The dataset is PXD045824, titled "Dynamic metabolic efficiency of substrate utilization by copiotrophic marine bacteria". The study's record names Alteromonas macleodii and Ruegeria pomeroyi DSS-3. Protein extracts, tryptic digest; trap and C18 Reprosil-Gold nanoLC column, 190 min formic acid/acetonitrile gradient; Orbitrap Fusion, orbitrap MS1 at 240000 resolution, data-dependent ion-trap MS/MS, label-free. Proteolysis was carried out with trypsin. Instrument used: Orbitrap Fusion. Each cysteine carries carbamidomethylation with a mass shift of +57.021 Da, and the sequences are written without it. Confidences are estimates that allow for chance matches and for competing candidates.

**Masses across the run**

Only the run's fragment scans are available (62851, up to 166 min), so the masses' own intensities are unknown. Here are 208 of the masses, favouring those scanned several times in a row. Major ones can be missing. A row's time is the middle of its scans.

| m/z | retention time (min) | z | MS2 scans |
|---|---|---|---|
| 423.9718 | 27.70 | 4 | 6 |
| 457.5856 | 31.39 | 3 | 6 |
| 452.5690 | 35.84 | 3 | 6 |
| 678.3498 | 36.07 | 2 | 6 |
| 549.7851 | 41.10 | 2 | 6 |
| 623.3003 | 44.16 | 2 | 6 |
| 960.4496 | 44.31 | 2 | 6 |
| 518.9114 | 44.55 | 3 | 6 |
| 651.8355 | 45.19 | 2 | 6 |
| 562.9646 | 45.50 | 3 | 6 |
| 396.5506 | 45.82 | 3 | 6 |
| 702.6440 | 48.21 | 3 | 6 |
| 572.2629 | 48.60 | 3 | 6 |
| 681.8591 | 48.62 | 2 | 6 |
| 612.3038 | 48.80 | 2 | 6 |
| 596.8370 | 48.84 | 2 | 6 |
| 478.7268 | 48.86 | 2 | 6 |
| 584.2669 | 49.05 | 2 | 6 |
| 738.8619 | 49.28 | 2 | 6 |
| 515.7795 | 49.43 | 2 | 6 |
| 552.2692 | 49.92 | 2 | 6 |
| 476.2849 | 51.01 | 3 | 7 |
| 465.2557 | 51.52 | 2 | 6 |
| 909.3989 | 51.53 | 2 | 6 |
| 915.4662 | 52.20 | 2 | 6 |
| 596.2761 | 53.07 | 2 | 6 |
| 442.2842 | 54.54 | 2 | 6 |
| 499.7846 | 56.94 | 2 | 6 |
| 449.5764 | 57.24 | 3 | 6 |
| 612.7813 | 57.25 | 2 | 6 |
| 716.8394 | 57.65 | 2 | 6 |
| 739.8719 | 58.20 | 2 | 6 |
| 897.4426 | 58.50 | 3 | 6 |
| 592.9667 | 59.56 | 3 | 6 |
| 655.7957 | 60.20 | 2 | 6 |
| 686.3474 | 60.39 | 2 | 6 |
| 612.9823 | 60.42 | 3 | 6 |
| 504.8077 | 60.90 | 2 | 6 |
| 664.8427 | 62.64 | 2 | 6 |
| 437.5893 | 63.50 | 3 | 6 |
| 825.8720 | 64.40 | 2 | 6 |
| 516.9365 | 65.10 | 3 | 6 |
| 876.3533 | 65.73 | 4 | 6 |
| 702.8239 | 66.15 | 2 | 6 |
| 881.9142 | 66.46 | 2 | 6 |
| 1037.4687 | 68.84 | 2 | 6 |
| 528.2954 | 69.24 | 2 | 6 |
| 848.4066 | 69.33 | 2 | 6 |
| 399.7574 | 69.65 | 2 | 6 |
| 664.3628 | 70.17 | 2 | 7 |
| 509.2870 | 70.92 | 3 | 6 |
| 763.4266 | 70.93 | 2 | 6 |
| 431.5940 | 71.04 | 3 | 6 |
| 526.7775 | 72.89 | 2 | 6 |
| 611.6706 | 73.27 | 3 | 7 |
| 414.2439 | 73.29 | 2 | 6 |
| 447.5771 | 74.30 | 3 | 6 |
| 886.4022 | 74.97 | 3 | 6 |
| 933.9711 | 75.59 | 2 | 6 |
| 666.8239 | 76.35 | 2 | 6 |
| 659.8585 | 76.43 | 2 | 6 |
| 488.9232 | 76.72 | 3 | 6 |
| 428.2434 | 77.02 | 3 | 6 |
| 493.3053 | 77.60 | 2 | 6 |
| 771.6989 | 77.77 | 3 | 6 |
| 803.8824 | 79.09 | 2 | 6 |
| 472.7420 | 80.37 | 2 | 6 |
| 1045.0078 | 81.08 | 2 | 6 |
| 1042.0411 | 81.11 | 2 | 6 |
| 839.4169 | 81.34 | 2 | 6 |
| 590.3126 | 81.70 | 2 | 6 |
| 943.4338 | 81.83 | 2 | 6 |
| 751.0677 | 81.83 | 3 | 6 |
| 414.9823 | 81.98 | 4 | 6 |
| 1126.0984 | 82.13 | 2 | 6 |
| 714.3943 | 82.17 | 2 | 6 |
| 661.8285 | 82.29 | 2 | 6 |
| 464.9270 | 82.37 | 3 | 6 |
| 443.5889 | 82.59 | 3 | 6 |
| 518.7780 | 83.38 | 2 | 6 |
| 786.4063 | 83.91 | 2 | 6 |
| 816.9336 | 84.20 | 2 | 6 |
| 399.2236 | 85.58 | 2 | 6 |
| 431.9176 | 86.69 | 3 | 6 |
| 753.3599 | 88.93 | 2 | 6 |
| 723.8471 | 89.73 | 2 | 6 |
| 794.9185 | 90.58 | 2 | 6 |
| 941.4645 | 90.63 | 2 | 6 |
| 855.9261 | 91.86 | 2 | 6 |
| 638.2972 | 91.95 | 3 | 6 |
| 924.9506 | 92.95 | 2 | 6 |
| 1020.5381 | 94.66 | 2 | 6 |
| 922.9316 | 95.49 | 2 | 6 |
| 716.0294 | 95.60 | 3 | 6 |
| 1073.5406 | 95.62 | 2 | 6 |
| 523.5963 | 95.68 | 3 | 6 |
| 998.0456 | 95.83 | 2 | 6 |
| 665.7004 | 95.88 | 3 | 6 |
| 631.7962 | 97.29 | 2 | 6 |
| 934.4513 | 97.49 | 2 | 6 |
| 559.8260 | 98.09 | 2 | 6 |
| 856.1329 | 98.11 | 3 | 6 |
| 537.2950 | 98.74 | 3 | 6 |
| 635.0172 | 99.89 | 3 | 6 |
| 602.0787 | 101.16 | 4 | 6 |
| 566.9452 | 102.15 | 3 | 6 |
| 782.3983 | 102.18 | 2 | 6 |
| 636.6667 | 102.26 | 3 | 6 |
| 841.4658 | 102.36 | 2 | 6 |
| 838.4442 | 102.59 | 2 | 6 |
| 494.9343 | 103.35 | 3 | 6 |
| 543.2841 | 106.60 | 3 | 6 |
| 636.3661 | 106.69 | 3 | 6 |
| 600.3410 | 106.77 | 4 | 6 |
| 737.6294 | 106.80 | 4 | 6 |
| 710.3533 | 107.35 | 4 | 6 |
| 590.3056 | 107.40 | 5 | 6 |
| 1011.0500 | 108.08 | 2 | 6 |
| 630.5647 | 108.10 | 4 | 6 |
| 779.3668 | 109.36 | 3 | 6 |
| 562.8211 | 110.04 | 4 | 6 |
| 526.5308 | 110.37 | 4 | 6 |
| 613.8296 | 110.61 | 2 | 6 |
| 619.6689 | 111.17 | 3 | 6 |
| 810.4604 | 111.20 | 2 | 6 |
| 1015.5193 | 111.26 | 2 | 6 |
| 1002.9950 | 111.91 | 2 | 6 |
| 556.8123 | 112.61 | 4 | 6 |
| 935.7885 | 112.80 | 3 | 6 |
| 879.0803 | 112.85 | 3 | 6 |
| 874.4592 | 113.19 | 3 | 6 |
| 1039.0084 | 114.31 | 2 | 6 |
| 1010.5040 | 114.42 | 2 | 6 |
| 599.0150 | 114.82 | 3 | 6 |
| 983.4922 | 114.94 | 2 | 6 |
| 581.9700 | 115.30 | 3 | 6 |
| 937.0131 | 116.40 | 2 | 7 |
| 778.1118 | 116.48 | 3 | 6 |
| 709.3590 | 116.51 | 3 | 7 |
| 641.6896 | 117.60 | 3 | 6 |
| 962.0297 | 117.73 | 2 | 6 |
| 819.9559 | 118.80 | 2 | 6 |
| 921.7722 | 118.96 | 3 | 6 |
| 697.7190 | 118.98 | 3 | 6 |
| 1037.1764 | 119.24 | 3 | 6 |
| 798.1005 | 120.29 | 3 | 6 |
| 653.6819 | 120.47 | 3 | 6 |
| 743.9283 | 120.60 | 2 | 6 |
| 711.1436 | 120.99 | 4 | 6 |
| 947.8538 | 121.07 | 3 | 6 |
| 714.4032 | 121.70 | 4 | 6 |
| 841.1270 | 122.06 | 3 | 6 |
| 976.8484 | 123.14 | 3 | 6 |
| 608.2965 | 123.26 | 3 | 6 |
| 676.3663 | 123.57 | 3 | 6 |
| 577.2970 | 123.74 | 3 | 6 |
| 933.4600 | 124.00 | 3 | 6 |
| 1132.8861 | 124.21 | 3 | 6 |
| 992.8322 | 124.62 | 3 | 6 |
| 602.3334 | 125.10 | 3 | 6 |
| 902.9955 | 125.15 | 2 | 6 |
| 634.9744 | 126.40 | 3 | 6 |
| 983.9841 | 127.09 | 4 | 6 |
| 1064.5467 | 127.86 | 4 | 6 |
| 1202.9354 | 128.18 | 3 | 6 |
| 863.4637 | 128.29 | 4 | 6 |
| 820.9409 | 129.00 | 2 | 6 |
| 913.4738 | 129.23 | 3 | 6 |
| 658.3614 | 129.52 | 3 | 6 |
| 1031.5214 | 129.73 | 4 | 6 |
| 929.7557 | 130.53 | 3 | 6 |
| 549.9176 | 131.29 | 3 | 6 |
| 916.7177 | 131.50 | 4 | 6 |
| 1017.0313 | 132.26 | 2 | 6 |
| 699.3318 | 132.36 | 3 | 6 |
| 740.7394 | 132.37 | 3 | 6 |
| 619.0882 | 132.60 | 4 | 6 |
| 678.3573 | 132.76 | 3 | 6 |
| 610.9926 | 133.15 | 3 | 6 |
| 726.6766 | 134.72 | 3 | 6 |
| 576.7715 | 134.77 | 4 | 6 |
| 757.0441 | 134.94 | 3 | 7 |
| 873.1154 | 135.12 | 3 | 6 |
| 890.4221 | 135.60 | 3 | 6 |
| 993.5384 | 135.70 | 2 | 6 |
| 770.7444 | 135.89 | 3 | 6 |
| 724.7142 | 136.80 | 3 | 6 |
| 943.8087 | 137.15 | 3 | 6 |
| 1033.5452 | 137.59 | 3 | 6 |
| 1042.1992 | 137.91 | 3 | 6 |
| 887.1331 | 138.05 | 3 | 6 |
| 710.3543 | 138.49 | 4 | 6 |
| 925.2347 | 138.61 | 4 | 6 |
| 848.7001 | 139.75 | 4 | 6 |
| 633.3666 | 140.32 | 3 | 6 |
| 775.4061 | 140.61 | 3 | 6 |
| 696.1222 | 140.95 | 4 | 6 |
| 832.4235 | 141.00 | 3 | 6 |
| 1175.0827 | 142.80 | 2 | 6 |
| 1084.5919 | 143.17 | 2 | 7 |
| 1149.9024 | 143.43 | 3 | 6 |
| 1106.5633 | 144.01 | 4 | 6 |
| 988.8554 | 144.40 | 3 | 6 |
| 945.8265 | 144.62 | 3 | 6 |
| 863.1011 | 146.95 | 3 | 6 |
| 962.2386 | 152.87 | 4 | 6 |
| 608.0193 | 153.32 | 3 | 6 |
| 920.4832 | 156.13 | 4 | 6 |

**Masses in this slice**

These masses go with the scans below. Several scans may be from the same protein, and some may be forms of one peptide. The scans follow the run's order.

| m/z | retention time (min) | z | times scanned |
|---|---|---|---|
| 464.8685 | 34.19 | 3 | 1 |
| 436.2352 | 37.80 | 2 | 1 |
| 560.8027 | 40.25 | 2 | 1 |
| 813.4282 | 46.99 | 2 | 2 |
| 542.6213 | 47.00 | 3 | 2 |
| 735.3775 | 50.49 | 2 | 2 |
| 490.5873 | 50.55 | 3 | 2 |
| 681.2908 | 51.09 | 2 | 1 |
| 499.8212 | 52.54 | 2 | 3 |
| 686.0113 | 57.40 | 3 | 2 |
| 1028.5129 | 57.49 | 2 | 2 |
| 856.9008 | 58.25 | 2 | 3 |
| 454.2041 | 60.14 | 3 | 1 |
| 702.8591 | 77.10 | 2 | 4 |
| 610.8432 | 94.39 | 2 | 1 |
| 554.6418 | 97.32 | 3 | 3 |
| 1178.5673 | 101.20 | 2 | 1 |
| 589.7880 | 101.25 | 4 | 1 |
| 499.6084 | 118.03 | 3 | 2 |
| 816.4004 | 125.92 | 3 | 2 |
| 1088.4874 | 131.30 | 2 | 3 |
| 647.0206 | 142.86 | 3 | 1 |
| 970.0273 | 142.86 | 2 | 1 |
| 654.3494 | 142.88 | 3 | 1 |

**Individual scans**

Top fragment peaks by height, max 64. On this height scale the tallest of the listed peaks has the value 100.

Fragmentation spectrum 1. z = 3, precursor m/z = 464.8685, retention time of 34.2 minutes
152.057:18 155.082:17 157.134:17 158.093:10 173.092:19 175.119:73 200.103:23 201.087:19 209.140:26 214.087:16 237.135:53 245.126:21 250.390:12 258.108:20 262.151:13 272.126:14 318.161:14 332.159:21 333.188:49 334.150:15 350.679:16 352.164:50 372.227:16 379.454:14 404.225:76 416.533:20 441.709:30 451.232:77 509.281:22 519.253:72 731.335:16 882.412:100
First choice: HVDVM(+15.99)EM(+15.99)DAASR (confident)
Ions assigned: b4 (451.232), y4 (404.225), y1 (175.119), y5 (519.253), b2 (237.135), b3 (352.164), y3 (333.188), a2 (209.140), y2-17 (245.126), int DAA (258.108), y7-64 (731.335), b3-18 (334.150), y2 (262.151), y1-17 (158.093)

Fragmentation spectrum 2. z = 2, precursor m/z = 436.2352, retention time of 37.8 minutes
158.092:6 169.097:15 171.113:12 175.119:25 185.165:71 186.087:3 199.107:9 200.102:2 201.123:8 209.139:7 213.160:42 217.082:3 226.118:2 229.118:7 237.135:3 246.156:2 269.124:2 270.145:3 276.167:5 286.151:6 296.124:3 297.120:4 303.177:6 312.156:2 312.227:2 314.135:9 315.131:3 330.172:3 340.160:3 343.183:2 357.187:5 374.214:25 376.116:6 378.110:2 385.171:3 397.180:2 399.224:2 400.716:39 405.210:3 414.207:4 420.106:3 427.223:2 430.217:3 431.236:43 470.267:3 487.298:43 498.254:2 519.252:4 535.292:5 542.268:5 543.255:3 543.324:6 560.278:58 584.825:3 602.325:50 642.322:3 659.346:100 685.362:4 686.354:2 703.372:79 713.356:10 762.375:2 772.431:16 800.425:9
First choice: APTDLAQR (confident)
Ions assigned: y6 (703.372), y5 (602.325), y4 (487.298), y7^2+ (400.716), y3 (374.214), y1 (175.119), b2 (169.097), int PT-28 (171.113), y7 (800.425), int PT (199.107), int PTD (314.135), int DL-28 (201.123), int DL (229.118), y2-17 (286.151), y2 (303.177), y1-17 (158.092), y3-17 (357.187), y6-18 (685.362), int TD (217.082), y4-17 (470.267), b4 (385.171), int PTD-18 (296.124), b3 (270.145), int AQ (200.102), y6-18^2+ (343.183), b5 (498.254)
Likely co-fragmented peptide: VLVEGQAR (2+), giving b2 (213.160), y2 (246.156), b3 (312.227), y4 (431.236), y5 (560.278), y6 (659.346), y7 (772.431)

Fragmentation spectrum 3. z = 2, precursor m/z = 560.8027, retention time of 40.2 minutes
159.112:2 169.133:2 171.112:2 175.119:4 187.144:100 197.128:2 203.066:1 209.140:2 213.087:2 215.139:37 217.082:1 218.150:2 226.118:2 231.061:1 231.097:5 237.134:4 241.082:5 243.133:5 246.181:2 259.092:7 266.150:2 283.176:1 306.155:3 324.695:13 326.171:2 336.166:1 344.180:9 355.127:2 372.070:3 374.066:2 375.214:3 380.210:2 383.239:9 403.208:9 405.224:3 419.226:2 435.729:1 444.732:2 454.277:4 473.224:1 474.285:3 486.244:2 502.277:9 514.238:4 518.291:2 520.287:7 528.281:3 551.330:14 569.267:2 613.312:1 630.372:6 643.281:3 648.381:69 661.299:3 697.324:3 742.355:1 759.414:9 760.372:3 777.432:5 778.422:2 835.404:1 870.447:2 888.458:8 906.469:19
First choice: TLEEPPAHVK (confident)
Ions assigned: a2 (187.144), y6 (648.381), b2 (215.139), y8 (906.469), y5 (551.330), y6^2+ (324.695), int PPAH (403.208), y7-18 (759.414), b3 (344.180), y3 (383.239), int PPAHV (502.277), y8-18 (888.458), int EE (259.092), int EE-18 (241.082), y7 (777.432), int EE-28 (231.097), int LE (243.133), int HV (237.134), y4 (454.277), int PAH (306.155), int PAHV (405.224), y8-18^2+ (444.732), b3-18 (326.171), int PPA (266.150), y2 (246.181), int HV-28 (209.140), b2-18 (197.128), y7-18^2+ (380.210), b4 (473.224)

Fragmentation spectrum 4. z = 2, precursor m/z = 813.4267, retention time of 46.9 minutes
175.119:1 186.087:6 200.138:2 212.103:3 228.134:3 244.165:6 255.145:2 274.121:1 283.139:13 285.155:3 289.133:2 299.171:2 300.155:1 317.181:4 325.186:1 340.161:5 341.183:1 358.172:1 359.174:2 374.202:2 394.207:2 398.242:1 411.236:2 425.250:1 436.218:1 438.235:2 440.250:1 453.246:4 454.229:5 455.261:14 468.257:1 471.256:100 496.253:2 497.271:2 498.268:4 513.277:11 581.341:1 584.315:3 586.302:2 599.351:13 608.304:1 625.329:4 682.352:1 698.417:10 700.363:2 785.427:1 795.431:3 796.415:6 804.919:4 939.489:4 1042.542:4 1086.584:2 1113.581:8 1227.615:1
First choice: RLQDAPPPPNPGGGPR (fairly confident)
Ions assigned: b4 (513.277), y12 (1113.581), precursor-17^2+ (804.919), y11 (1042.542), b5 (584.315), y2-17 (255.145), b4-17 (496.253), y1 (175.119)

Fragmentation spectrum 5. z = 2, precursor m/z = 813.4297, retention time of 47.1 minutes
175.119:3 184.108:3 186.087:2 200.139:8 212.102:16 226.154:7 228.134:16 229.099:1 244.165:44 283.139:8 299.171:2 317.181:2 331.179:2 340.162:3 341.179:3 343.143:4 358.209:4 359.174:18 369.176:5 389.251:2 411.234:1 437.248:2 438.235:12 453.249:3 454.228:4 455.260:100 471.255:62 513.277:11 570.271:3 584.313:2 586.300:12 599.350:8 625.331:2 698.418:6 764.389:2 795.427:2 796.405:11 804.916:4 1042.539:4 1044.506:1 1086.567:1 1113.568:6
Same precursor as scan 4 and at about the same time. Shared peaks include that scan's b4, b5, y1, y11 and y12.
First choice: RLQDAPPPPNPGGGPR (fairly confident)
Ions assigned: b8^2+ (438.235), b4 (513.277), y12 (1113.568), y11 (1042.539), precursor-17^2+ (804.916), y1 (175.119), b5 (584.313), b10 (1086.567)

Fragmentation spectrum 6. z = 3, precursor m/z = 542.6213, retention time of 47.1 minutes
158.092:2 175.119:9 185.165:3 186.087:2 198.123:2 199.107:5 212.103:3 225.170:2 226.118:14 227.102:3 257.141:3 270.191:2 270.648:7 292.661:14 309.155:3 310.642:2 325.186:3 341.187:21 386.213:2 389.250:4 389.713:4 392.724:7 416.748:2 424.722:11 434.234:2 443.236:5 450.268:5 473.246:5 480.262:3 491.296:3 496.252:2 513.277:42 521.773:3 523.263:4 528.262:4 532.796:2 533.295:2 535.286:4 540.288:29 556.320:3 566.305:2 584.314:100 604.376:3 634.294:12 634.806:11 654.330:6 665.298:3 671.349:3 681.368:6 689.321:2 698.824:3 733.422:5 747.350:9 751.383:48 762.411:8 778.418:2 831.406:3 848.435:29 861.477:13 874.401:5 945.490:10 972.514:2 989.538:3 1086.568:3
Same neutral mass as scan 5, in a different charge state and at about the same time. The peaks in common include that scan's b4, b5, b10 and y1.
First choice: RLQDAPPPPNPGGGPR (confident)
Ions assigned: b5 (584.314), y8 (751.383), b4 (513.277), y6 (540.288), y9 (848.435), b6^2+ (341.187), b5^2+ (292.661), y9^2+ (424.722), y10 (945.490), y1 (175.119), y6^2+ (270.648), b6 (681.368), y7 (654.330), y5 (443.236), y10^2+ (473.246), b7^2+ (389.713), y6-17 (523.263), int PPN (309.155), b10 (1086.568), int PN (212.103), b4^2+ (257.141), y9-17 (831.406), y11^2+ (521.773), a5 (556.320), b2 (270.191), b7 (778.418), y4 (386.213), b4-17 (496.252), b5-18 (566.305), y1-17 (158.092)

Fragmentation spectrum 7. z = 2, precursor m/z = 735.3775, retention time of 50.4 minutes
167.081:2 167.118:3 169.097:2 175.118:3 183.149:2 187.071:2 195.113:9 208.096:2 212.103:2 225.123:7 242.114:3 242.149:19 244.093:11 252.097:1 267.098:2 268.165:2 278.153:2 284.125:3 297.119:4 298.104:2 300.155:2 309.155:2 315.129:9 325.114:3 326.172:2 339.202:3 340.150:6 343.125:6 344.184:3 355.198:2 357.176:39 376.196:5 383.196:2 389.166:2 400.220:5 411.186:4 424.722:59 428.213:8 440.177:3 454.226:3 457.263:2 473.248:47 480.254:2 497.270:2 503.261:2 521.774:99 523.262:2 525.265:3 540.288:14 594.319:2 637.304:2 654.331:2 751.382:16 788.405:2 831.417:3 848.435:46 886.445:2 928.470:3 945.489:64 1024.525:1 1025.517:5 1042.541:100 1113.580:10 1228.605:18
Relative to scan 4, this peptide measures about 156.10 Da lighter. The peaks in common include scan 4's y1, y11 and y12. Shifted by that mass: that scan's b4 to 357.176 (b3 here), b5 to 428.213 (b4 here).
First choice: LQDAPPPPNPGGGPR (confident)
Ions assigned: y11 (1042.541), y11^2+ (521.774), y10 (945.489), y9^2+ (424.722), y10^2+ (473.248), y9 (848.435), b3 (357.176), b2 (242.149), y13 (1228.605), y8 (751.382), y6 (540.288), int QD (244.093), y12 (1113.580), int QDA (315.129), int PP (195.113), b4 (428.213), b2-17 (225.123), b3-17 (340.150), y8^2+ (376.196), a4 (400.220), y11-17 (1025.517), b4-17 (411.186), y10-17 (928.470), int PP-28 (167.118), b5 (525.265), y9-17 (831.417), int DAP (284.125), y1 (175.118), int PPPPN (503.261), a5 (497.270), y7 (654.331), int AP (169.097), int PN (212.103), y6-17 (523.262), int PPN (309.155), y7-17 (637.304), int DA (187.071)

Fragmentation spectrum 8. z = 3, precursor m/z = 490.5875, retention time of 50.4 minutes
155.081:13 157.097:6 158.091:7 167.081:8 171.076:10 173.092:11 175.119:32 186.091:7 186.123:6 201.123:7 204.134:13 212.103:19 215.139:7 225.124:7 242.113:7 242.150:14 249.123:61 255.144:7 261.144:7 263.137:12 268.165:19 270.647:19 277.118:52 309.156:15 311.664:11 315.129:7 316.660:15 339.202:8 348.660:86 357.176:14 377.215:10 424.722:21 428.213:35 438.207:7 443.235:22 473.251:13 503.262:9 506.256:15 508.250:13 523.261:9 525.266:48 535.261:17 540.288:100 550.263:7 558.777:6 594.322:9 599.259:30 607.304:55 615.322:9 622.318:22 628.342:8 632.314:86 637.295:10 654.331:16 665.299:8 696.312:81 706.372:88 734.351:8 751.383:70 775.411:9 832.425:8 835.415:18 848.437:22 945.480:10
Same neutral mass as scan 7, at another charge and at about the same time. Recurring here: scan 7's y1, y6, y7, y8, y9, y9^2+, y10 and y10^2+.
First choice: LQDAPPPPNPGGGPR (confident)
Ions assigned: y6 (540.288), y8 (751.383), b5 (525.266), b4 (428.213), y1 (175.119), y9 (848.437), y5 (443.235), b6 (622.318), y9^2+ (424.722), y6^2+ (270.647), int PGG (212.103), y7 (654.331), int PPN (309.156), b2 (242.150), b3 (357.176), y10^2+ (473.251), y10 (945.480), int PPPPN (503.262), y6-17 (523.261), a6 (594.322), y8-17 (734.351), y1-17 (158.091), y2-17 (255.144), b2-17 (225.124), int QDA (315.129)

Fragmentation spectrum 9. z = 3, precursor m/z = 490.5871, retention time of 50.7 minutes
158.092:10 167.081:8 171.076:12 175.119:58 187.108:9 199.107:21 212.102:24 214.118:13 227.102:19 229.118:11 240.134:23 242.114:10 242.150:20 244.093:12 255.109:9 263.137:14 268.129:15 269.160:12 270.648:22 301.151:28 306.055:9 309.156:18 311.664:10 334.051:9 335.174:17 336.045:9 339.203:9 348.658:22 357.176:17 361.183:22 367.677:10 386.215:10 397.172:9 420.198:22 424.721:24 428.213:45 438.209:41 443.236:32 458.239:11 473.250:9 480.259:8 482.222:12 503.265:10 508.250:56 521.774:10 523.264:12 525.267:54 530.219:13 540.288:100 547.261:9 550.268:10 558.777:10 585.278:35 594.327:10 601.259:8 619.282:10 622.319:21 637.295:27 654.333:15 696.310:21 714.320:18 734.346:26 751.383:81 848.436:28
The same neutral mass as scan 7, in a different charge state and at about the same time. Shared peaks include that scan's y1, y6, y7, y8, y9, y9^2+, y10^2+ and y11^2+.
First choice: LQDAPPPPNPGGGPR (confident)
Ions assigned: y6 (540.288), y8 (751.383), y1 (175.119), b5 (525.267), b4 (428.213), y5 (443.236), y9 (848.436), y9^2+ (424.721), int PN (212.102), y6^2+ (270.648), b6 (622.319), b2 (242.150), int PPN (309.156), b3 (357.176), y7 (654.333), int QD (244.093), y6-17 (523.264), y11^2+ (521.774), y1-17 (158.092), a6 (594.327), y4 (386.215), y10^2+ (473.250)

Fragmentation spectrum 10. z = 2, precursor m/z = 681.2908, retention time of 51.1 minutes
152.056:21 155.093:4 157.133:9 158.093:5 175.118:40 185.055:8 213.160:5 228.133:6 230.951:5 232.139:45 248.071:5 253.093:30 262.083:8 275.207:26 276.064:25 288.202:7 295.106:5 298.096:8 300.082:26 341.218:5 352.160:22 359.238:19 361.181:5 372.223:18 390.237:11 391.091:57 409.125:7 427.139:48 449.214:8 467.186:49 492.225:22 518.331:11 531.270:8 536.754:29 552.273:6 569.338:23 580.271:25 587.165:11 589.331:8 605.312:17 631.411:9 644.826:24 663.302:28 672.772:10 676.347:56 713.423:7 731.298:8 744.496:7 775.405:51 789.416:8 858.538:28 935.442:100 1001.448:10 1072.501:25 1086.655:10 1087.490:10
First choice: CEHCVAIMEGR (confident)
Ions assigned: y8 (935.442), y6 (676.347), y7 (775.405), b3 (427.139), y2 (232.139), y1 (175.118), y9^2+ (536.754), y9 (1072.501), y4 (492.225), y5 (605.312), b4 (587.165), precursor-17^2+ (672.772), int HC (298.096), a2 (262.083), b3-18 (409.125), y3 (361.181), y1-17 (158.093)

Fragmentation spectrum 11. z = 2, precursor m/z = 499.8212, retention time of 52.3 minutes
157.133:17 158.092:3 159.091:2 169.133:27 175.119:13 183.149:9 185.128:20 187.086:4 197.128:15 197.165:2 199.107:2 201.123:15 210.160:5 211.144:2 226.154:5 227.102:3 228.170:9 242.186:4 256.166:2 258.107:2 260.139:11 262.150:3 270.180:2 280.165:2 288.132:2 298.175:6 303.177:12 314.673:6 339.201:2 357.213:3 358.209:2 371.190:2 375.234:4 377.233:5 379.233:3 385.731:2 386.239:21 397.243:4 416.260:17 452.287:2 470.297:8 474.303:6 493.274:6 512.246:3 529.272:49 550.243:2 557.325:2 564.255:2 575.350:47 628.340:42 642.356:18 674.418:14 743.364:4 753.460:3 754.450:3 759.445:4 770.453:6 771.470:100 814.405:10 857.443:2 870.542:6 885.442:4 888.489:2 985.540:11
First choice: KVPVTVLSR (confident)
Ions assigned: y7 (771.470), y5 (575.350), y7^2+ (386.239), y6 (674.418), y1 (175.119), b2 (228.170), int PVT (298.175), y8 (870.542), y4 (474.303), b2-18 (210.160), y7-18^2+ (377.233), y3 (375.234), int VPVT (397.243), y7-17 (754.450), y2 (262.150), y1-17 (158.092), y7-18 (753.460), b2-17 (211.144), y3-17 (358.209), int PVT-18 (280.165)
Likely co-fragmented peptide: LAADPDGIAR (2+), giving b2 (185.128), b3 (256.166), b4 (371.190), y4 (416.260), y6 (628.340), y7 (743.364), y8 (814.405), y9 (885.442)

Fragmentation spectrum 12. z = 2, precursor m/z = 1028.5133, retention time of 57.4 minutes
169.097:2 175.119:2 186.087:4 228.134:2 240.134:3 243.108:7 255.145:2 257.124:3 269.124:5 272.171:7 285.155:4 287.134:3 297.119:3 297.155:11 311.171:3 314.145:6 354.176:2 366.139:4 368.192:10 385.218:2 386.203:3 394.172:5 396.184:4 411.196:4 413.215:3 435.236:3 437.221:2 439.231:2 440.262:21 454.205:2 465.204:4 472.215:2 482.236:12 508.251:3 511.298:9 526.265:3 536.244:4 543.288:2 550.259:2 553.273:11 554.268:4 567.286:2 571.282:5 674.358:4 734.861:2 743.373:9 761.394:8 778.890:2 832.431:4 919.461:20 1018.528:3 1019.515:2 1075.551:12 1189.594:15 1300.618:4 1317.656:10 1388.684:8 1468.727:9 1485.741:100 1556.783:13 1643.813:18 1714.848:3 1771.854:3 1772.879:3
First choice: VGQGASAPAQNGVSASYAPAPR (confident)
Ions assigned: y15 (1485.741), y4 (440.262), y9 (919.461), y17 (1643.813), y12 (1189.594), y16 (1556.783), y11 (1075.551), b6-18 (482.236), int PAQ (297.155), b7-18 (553.273), int APAQ (368.192), y13 (1317.656), y15^2+ (743.373), y5 (511.298), y15-17 (1468.727), y7 (761.394), y14 (1388.684), y2 (272.171), int QN (243.108), int AQN (314.145), b7 (571.282), int GQ (186.087), int PAQN (411.196), y8 (832.431), y6 (674.358), y13-17 (1300.618), b5-17 (396.184), b3 (285.155), y10 (1018.528), int APA (240.134), int GASA (287.134), y19 (1771.854), b5 (413.215), y18 (1714.848), int QGA (257.124), y15-17^2+ (734.861), a7 (543.288), y16^2+ (778.890), a5 (385.218), int PAQNGV (567.286), y2-17 (255.145), int AP (169.097), precursor-18^2+ (1019.515), y1 (175.119)

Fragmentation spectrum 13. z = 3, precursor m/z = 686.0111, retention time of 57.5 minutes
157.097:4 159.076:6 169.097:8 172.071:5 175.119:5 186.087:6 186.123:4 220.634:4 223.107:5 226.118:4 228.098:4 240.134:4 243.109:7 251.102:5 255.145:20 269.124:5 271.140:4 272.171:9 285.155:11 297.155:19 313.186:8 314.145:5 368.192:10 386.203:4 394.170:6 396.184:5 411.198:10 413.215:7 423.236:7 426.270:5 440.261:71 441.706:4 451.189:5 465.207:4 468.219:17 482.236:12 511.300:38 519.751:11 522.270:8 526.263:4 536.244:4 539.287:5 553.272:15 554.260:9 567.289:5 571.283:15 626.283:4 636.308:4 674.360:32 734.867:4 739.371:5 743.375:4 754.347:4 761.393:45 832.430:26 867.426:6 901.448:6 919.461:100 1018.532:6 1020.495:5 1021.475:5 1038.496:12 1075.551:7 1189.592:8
The same neutral mass as scan 12, in a different charge state and at about the same time. The peaks in common include that scan's y6, y7, y8, y9, y10, y11, y12 and y15^2+.
First choice: VGQGASAPAQNGVSASYAPAPR (confident)
Ions assigned: y9 (919.461), y4 (440.261), y7 (761.393), y5 (511.300), y6 (674.360), y8 (832.430), y2-17 (255.145), int PAQ (297.155), int PAQNG (468.219), b7-18 (553.272), b7 (571.283), b6-18 (482.236), b12 (1038.496), b3 (285.155), int PAQN (411.198), int APAQ (368.192), y2 (272.171), b7-17 (554.260), int AP (169.097), y12 (1189.592), y11 (1075.551), y4-17 (423.236), int QN (243.109), b5 (413.215), int AS (159.076), y9-18 (901.448), b10 (867.426), y10 (1018.532), int GQ (186.087), b12-17 (1021.475), int PAQNGV (567.289), y1 (175.119), b5-17 (396.184), int SY-28 (223.107), int AQN (314.145), int NG (172.071), b9 (739.371), int SY (251.102), y4^2+ (220.634), y15^2+ (743.375), y15-17^2+ (734.867), int NGV (271.140), b2 (157.097), int APA (240.134)

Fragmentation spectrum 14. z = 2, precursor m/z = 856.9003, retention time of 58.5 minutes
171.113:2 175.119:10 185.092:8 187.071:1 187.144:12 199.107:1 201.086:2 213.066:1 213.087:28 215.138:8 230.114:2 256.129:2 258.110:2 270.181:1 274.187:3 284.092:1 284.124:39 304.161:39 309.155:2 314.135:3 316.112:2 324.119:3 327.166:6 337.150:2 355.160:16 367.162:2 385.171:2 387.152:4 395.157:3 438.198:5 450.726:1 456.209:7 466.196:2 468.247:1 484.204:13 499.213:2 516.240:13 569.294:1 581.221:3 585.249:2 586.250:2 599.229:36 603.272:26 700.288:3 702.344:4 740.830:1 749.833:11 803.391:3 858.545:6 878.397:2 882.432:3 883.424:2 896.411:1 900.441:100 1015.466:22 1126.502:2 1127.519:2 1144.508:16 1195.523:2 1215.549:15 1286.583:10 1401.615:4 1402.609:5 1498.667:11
First choice: ITPDAAEDPTVSPDER (confident)
Ions assigned: y8 (900.441), int PDA (284.124), y2 (304.161), int PDAAED (599.229), int PD (213.087), y5 (603.272), y9 (1015.466), int PDAA (355.160), y10 (1144.508), y11 (1215.549), int PDAAE (484.204), y4 (516.240), a2 (187.144), y14 (1498.667), y14^2+ (749.833), y1 (175.119), y12 (1286.583), int SP (185.092), b2 (215.138), y13 isotope (1402.609), y13 (1401.615), int DAAE (387.152), y6 (702.344), y8-18 (882.432), y7 (803.391), int TPD (314.135), y8-17 (883.424), int TPDA (385.171), y4-17 (499.213), y10-18 (1126.502), int TP-28 (171.113), y5-17 (586.250), int AED (316.112), int AE (201.086), int DAA (258.110), y8^2+ (450.726), int TP (199.107), b6 (569.294), y14-18^2+ (740.830), int DA (187.071)

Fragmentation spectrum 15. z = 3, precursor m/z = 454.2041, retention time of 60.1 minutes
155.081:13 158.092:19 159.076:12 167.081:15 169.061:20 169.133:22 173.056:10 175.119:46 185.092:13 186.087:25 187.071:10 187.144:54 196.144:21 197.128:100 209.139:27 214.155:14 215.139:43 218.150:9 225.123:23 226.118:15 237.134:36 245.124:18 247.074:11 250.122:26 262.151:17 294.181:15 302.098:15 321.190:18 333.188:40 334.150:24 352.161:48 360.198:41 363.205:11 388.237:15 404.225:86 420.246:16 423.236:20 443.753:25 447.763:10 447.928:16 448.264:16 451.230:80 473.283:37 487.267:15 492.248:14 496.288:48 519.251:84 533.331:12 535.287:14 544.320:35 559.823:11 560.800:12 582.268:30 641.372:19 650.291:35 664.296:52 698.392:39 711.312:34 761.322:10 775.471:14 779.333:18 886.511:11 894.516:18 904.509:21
Against scan 1, the neutral mass is about 31.99 Da lighter. Recurring here: that scan's b2, b3, b4, y1, y2, y3, y4 and y5.
First choice: HVDVMEMDAASR (confident)
Ions assigned: y4 (404.225), y5 (519.251), b4 (451.230), b3 (352.161), y1 (175.119), y3 (333.188), b2 (237.134), y6 (650.291), b6 (711.312), b5 (582.268), a2 (209.139), b3-18 (334.150), a4 (423.236), y1-17 (158.092), y2-17 (245.124), y7 (779.333), y2 (262.151), b4^2+ (226.118), y7-18 (761.322)
Likely co-fragmented peptide: ANPSPPVGPALGQR (3+), giving b2 (186.087), y3 (360.198), y4 (473.283), y5 (544.320), y6 (641.372), y7 (698.392), y9 (894.516)

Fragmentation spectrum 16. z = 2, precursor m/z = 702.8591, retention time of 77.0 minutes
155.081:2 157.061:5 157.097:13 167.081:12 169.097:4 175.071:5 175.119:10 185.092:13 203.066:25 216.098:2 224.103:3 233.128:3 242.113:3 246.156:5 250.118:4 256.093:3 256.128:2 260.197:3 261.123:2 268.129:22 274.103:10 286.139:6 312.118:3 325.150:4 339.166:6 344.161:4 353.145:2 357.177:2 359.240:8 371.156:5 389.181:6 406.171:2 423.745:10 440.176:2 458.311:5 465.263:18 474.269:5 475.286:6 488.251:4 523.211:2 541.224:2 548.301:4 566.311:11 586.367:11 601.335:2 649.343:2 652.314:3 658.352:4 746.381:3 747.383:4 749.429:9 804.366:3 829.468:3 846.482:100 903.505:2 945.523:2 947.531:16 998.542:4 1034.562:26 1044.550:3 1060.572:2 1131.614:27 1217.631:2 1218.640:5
First choice: SDAPSTPYQVLAR (confident)
Ions assigned: y7 (846.482), y10 (1131.614), y9 (1034.562), b2 (203.066), int PST-18 (268.129), y8-18^2+ (465.263), y8 (947.531), int PS-28 (157.097), int PS (185.092), int PS-18 (167.081), y10^2+ (566.311), y5 (586.367), y1 (175.119), y7^2+ (423.745), b3 (274.103), y6 (749.429), y3 (359.240), int PYQ (389.181), int PST (286.139), b4 (371.156), y4 (458.311), a2 (175.071), y2 (246.156), y8^2+ (474.269), int AP (169.097), int PYQV (488.251), int PY-28 (233.128), b3-18 (256.093), int PYQVL (601.335), b4-18 (353.145), int PY (261.123), int APST (357.177), int APS (256.128), b6-18 (541.224), b5-18 (440.176)

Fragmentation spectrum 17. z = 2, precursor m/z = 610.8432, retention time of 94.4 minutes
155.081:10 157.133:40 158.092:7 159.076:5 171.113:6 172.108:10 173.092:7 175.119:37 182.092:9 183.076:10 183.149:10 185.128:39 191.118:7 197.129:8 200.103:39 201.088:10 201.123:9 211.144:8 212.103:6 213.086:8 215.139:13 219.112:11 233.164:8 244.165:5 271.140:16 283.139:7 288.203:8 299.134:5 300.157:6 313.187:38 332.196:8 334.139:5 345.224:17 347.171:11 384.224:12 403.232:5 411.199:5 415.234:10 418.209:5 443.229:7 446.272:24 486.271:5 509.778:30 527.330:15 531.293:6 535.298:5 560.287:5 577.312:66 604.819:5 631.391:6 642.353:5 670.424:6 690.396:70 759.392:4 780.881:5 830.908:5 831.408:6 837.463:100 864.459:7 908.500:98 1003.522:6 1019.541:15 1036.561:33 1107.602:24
First choice: IAQAFIMTGIR (confident)
Ions assigned: y7 (837.463), y8 (908.500), y6 (690.396), y5 (577.312), a2 (157.133), int AQ (200.103), b2 (185.128), b3 (313.187), y1 (175.119), y9 (1036.561), y9-18^2+ (509.778), y10 (1107.602), y4 (446.272), y3 (345.224), int AQA (271.140), y9-17 (1019.541), b4 (384.224), int QAF (347.171), int AQ-28 (172.108), int AFI (332.196), y2 (288.203), y1-17 (158.092), int GI (171.113), b5 (531.293), int TG (159.076), y5-17 (560.287), int AQAF (418.209)
Likely co-fragmented peptide: FADFVDPAIAR (2+), giving b2 (219.112), b3 (334.139), y5 (527.330), y6 (642.353), y9 (1003.522)

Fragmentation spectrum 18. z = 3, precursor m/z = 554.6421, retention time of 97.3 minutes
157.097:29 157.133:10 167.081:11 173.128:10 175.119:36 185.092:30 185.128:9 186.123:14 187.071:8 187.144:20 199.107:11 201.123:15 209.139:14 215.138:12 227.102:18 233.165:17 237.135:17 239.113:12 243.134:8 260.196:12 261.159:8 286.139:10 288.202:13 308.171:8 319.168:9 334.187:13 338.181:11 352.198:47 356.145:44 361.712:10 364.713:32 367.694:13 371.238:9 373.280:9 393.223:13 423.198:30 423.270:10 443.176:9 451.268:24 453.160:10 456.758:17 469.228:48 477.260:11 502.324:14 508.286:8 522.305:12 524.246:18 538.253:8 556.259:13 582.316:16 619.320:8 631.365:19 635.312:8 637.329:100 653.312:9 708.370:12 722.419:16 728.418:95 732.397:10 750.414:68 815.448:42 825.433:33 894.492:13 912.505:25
First choice: LTHVADLPSPEELIK (confident)
Ions assigned: b6 (637.329), y6 (728.418), b7 (750.414), int PEEL (469.228), b3 (352.198), int PEE (356.145), y7 (815.448), y6^2+ (364.713), int PS (185.092), int HVAD (423.198), int PS-28 (157.097), y8 (912.505), b4 (451.268), y3^2+ (187.144), y5 (631.365), int PE (227.102), y8^2+ (456.758), int HV (237.135), int PEELI (582.316), a7 (722.419), y4 (502.324), int HV-28 (209.139), y8-18 (894.492), b3-18 (334.187), b2 (215.138), y2 (260.196), int TH (239.113), b5 (522.305), int PS-18 (167.081), int THV (338.181), int PE-28 (199.107), a4 (423.270), int VAD (286.139), b7-18 (732.397), int SPEE (443.176), int PSPEEL (653.312), b6^2+ (319.168), y3 (373.280), int AD (187.071), int HVA (308.171), b6-18 (619.320), int EL (243.134)

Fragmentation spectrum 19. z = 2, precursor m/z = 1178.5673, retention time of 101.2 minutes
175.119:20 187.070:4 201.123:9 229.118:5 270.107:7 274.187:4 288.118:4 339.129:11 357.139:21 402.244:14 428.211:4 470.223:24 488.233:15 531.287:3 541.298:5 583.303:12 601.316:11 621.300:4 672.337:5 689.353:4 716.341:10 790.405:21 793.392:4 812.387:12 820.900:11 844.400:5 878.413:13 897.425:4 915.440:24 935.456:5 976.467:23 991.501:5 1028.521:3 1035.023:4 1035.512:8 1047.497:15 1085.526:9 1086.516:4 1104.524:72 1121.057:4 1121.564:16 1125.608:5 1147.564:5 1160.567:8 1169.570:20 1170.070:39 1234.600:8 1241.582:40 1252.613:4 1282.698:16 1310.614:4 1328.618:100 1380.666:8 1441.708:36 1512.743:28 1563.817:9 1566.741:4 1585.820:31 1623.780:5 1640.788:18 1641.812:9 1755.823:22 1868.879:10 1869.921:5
First choice: DATSLLDQAISHGAGETSAEQVR (confident)
Ions assigned: y13 (1328.618), y11 (1104.524), y12 (1241.582), precursor-17^2+ (1170.070), y14 (1441.708), y15 (1512.743), b9 (915.440), b5-18 (470.223), y9 (976.467), y17 (1755.823), b4-18 (357.139), y7 (790.405), precursor-18^2+ (1169.570), y1 (175.119), y16 (1640.788), b5 (488.233), y10 (1047.497), y3 (402.244), y17^2+ (878.413), y16-17^2+ (812.387), b6-18 (583.303), b6 (601.316), y16^2+ (820.900), y18 (1868.879), b7 (716.341), int SL (201.123), y21^2+ (1085.526), b14 (1380.666), b12-18 (1234.600), b3-18 (270.107), y19^2+ (991.501), int LD (229.118), y16-17 (1623.780), b8 (844.400), y6-17 (672.337), y12^2+ (621.300), b12 (1252.613), y13-18 (1310.614), y2 (274.187), b2 (187.070), b16 (1566.741), int LDQA (428.211), b3 (288.118), y6 (689.353), y22^2+ (1121.057), y20^2+ (1035.023), y11-18 (1086.516), b9-18 (897.425), b10 (1028.521), y4 (531.287)

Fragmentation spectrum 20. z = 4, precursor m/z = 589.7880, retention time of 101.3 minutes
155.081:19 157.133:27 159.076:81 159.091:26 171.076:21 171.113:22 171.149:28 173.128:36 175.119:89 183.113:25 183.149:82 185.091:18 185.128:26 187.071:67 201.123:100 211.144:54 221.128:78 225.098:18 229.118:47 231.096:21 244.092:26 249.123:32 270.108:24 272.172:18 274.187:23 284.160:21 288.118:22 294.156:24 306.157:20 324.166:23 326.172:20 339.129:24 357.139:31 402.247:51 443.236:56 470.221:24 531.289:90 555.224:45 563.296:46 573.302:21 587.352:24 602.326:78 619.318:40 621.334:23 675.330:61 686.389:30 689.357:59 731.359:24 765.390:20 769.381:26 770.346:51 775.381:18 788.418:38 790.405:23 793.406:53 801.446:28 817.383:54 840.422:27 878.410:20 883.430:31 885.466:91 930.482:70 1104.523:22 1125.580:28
The same neutral mass as scan 19, at another charge and at about the same time. Recurring here: that scan's y1, y2, y3, y4, y6, y7, y11 and y17^2+.
First choice: DATSLLDQAISHGAGETSAEQVR (confident)
Ions assigned: y4 (531.289), y1 (175.119), a2 (159.076), y5 (602.326), b2 (187.071), y6 (689.357), y3 (402.247), b4-18 (357.139), b5-18 (470.221), b3-18 (270.108), y7 (790.405), y2 (274.187), y11 (1104.523), b3 (288.118), y17^2+ (878.410)
Likely co-fragmented peptide: SVHPYDALPLEELER (3+), giving b3 (324.166), y5 (675.330), b7 (770.346), y6 (788.418), b8 (883.430), y7 (885.466)

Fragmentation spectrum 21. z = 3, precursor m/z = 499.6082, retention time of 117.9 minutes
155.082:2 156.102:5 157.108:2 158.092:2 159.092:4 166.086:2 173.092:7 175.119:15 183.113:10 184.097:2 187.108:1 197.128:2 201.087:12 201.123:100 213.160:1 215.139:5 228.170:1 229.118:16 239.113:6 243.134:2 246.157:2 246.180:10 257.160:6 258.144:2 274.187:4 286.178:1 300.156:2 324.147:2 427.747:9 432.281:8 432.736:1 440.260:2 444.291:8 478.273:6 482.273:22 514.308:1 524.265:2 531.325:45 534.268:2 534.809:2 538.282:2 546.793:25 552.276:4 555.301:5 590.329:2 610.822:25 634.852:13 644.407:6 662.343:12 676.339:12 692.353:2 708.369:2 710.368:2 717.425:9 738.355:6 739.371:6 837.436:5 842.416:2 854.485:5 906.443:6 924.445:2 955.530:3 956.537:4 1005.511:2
First choice: DLAEITHWVSVVK (confident)
Ions assigned: a2 (201.123), b2 (229.118), y11^2+ (634.852), y2 (246.180), y6 (717.425), y7^2+ (427.747), y4 (432.281), y8^2+ (478.273), y7 (854.485), imm W (159.092), y8 (955.530), y9^2+ (534.809), b5-18 (524.265), y10-18^2+ (590.329), b3 (300.156), y2-18 (228.170), int VSV (286.178)

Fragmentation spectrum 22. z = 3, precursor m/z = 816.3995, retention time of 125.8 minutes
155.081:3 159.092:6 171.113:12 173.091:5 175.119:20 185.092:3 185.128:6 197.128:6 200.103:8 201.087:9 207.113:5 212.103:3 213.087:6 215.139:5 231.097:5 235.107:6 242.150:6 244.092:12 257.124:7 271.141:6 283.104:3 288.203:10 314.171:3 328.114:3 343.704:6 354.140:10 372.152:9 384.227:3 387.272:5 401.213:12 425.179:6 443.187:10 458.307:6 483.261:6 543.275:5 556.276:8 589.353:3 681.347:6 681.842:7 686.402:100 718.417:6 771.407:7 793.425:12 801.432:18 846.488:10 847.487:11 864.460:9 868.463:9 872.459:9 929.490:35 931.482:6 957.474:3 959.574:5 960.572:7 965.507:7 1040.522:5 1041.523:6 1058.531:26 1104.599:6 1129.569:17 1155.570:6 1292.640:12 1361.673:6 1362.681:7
First choice: GDAGAALTELGAQYAEGADPMAVLR (confident)
Ions assigned: y6 (686.402), y9 (929.490), y10 (1058.531), y1 (175.119), y7 (801.432), y11 (1129.569), y7^2+ (401.213), int LG (171.113), b3 (244.092), y12 (1292.640), b6 (443.187), y2 (288.203), b5-18 (354.140), b5 (372.152), y8 (872.459), int AE (201.087), int AQ (200.103), b7 (556.276), int GAQ (257.124), int AL (185.128), int LT-18 (197.128), y4 (458.307), b6-18 (425.179), int LGA (242.150), int AGAA (271.141), b13 (1155.570), int DP (213.087), y6^2+ (343.704), int YA (235.107), y10-17 (1041.523), int YA-28 (207.113), int LT (215.139), y3 (387.272), int TE (231.097), int AE-28 (173.091), y10-18 (1040.522), int DP-28 (185.092), b4-18 (283.104), y5 (589.353)

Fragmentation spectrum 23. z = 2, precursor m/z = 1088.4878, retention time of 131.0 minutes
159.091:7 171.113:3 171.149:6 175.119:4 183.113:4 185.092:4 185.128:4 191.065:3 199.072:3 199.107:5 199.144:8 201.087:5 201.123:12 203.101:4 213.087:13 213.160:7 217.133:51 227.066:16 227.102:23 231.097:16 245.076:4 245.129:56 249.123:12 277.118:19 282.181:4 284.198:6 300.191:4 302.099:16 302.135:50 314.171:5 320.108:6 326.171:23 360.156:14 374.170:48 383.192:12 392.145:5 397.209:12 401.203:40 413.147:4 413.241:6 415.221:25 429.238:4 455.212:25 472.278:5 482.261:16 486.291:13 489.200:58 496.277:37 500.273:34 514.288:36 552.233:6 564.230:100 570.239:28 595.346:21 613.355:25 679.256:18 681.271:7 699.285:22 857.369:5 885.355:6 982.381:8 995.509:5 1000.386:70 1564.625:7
First choice: VVTEALPEVEDEWDPFEDG (confident)
Ions assigned: y5 (564.230), int DPFE (489.200), int TEA (302.135), int PFE (374.170), int VTEA (401.203), b5 (500.273), int PEVED (570.239), int PEVE (455.212), b6 (613.355), int TEAL (415.221), int PEV (326.171), int PEVEDE (699.285), b6-18 (595.346), y6 (679.256), b5-18 (482.261), y3-18 (302.099), int DPF (360.156), b2 (199.144), imm W (159.091), y3 (320.108), a2 (171.149), int FED (392.145), a5 (472.278), int EAL (314.171), b4 (429.238), b3-18 (282.181), b3 (300.191), y2 (191.065)

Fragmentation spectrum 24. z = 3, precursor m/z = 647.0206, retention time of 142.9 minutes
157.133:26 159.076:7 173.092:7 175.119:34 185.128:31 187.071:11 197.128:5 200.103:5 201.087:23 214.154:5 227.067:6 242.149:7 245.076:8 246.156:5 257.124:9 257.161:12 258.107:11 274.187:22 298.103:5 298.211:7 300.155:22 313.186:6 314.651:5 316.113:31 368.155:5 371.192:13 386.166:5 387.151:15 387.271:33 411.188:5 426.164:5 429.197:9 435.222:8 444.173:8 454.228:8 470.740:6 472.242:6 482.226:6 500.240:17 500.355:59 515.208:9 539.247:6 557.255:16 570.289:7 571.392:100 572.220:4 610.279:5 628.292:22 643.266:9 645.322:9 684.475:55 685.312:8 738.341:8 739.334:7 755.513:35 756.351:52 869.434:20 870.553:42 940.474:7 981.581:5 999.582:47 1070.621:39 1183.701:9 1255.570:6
First choice: IADAEGAQIAEDALALIVR (confident)
Ions assigned: y5 (571.392), y4 (500.355), y6 (684.475), b8 (756.351), y9 (999.582), y10 (1070.621), y7 (755.513), y1 (175.119), y3 (387.271), int DAE (316.113), b2 (185.128), a2 (157.133), int AE (201.087), b7 (628.292), y2 (274.187), b3 (300.155), b9 (869.434), b6 (557.255), int ADAE (387.151), b4 (371.192), y2-17 (257.161), int ADA (258.107), int AD (187.071), int GAQ (257.124), y11 (1183.701), int IAED (429.197), int ED (245.076), b8-18 (738.341), int AE-28 (173.092), int LAL (298.211), int AD-28 (159.076), int QI (242.149), b10 (940.474), b6-18 (539.247), int ED-18 (227.067), b5-18 (482.226), b13 (1255.570), int AQI (313.186), int DAE-18 (298.103), int AQ (200.103), b7-18 (610.279), int QI-28 (214.154), int EGAQ (386.166), y9-18 (981.581)

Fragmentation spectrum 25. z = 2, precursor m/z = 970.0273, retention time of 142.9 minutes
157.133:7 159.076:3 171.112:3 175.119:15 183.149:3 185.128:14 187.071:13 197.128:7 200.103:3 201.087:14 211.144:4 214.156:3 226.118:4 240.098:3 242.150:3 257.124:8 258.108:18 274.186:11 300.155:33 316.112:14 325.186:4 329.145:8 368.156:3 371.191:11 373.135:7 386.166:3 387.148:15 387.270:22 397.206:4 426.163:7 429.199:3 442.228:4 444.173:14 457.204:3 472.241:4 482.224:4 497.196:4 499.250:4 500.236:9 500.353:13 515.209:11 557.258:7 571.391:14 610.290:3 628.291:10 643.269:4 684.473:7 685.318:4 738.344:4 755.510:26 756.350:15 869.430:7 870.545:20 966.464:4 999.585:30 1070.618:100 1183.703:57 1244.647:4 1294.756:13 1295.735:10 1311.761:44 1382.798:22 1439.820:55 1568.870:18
The same neutral mass as scan 24, at another charge and at about the same time. Recurring here: that scan's y3, y4, y5, y6, y7, y9, y10 and y11.
First choice: IADAEGAQIAEDALALIVR (confident)
Ions assigned: y10 (1070.618), y11 (1183.703), y14 (1439.820), y12 (1311.761), b3 (300.155), y9 (999.585), y7 (755.510), y3 (387.270), y13 (1382.798), y8 (870.545), y15 (1568.870), int ADA (258.108), y1 (175.119), int ADAE (387.148), b8 (756.350), int DAE (316.112), int AE (201.087), b2 (185.128), y5 (571.391), y4 (500.353), int AD (187.071), y2 (274.186), b4 (371.191), b7 (628.291), b5 (500.236), int AEGA (329.145), int GAQ (257.124), y6 (684.473), int DAEG (373.135), a2 (157.133), b6 (557.258), b9 (869.430), b5-18 (482.224), a5 (472.241), b8-18 (738.344), int QIAE (442.228), int IAED (429.199), int EGAQ (386.166), int AQ (200.103), int AD-28 (159.076), int QI (242.150), int QI-28 (214.156), b7-18 (610.290)

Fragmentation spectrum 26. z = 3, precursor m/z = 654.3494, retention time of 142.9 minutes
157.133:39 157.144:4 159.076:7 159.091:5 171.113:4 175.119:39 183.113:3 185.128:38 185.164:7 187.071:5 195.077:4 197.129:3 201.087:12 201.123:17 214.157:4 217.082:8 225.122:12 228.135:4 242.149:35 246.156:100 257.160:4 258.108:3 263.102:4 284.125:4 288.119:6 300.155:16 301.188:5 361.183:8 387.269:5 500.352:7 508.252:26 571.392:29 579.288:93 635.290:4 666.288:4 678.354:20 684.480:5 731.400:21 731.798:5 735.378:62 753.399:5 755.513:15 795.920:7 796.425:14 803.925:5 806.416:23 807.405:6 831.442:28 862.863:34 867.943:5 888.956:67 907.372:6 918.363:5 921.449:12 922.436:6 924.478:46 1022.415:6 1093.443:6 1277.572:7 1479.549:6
Against scan 25, the neutral mass is about 21.99 Da heavier. The peaks in common include scan 25's b2, b3, y1, y3, y4, y5, y6 and y7.
First choice: IADAEGAQIAEDALALIVR and a sodium ion in place of a proton (+21.982 Da), position not fixed by the fragments (fairly confident)
Ions assigned: y17^2+ (888.956), y18^2+ (924.478), a2 (157.133), y1 (175.119), b2 (185.128), y5 (571.392), y16^2+ (831.442), y14^2+ (731.400), b3 (300.155), y7 (755.513), b13 (1277.572), y15^2+ (795.920), y4 (500.352), y3 (387.269), y6 (684.480), y2-17 (257.160), int ADA (258.108)

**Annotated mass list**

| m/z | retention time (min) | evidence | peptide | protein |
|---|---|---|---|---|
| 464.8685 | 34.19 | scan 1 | HVDVM(+15.99)EM(+15.99)DAASR | dnaX |
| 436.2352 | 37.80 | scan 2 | APTDLAQR | dnaX |
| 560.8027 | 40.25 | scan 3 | TLEEPPAHVK | dnaX |
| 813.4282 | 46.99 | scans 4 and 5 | RLQDAPPPPNPGGGPR | dnaX |
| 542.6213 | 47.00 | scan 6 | RLQDAPPPPNPGGGPR | dnaX |
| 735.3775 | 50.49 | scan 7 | LQDAPPPPNPGGGPR | dnaX |
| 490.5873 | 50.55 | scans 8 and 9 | LQDAPPPPNPGGGPR | dnaX |
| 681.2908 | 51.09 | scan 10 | CEHCVAIMEGR | dnaX |
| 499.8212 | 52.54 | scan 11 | KVPVTVLSR | dnaX |
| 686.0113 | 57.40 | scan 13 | VGQGASAPAQNGVSASYAPAPR | dnaX |
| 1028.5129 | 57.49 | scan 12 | VGQGASAPAQNGVSASYAPAPR | dnaX |
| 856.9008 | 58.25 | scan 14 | ITPDAAEDPTVSPDER | dnaX |
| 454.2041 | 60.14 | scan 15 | HVDVMEMDAASR | dnaX |
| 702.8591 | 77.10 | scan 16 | SDAPSTPYQVLAR | dnaX |
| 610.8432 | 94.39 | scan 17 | IAQAFIMTGIR | dnaX |
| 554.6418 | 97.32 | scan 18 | LTHVADLPSPEELIK | dnaX |
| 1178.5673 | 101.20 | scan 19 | DATSLLDQAISHGAGETSAEQVR | dnaX |
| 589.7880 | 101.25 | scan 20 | DATSLLDQAISHGAGETSAEQVR | dnaX |
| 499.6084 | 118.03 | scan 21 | DLAEITHWVSVVK | dnaX |
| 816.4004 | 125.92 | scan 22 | GDAGAALTELGAQYAEGADPMAVLR | dnaX |
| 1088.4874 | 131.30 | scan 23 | VVTEALPEVEDEWDPFEDG | dnaX |
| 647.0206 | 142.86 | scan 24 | IADAEGAQIAEDALALIVR | dnaX |
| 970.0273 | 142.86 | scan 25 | IADAEGAQIAEDALALIVR | dnaX |
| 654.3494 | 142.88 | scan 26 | IADAEGAQIAEDALALIVR with a sodium ion in place of a proton (+21.982 Da) (unlocalised) | dnaX |

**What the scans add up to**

- Scans 1, 2, 3, 4, 5, 6, 7, 8, 9, 10, 11, 12, 13, 14, 15, 16, 17, 18, 19, 20, 21, 22, 23, 24, 25 and 26: 17 peptides of DNA polymerase III subunit gamma/tau (dnaX, Q5LML3). These scans cover residues 2-14, 43-53, 87-109, 153-162, 172-180, 201-219, 227-249, 270-323, 369-421, 486-493 and 565-583 of its 583 residues.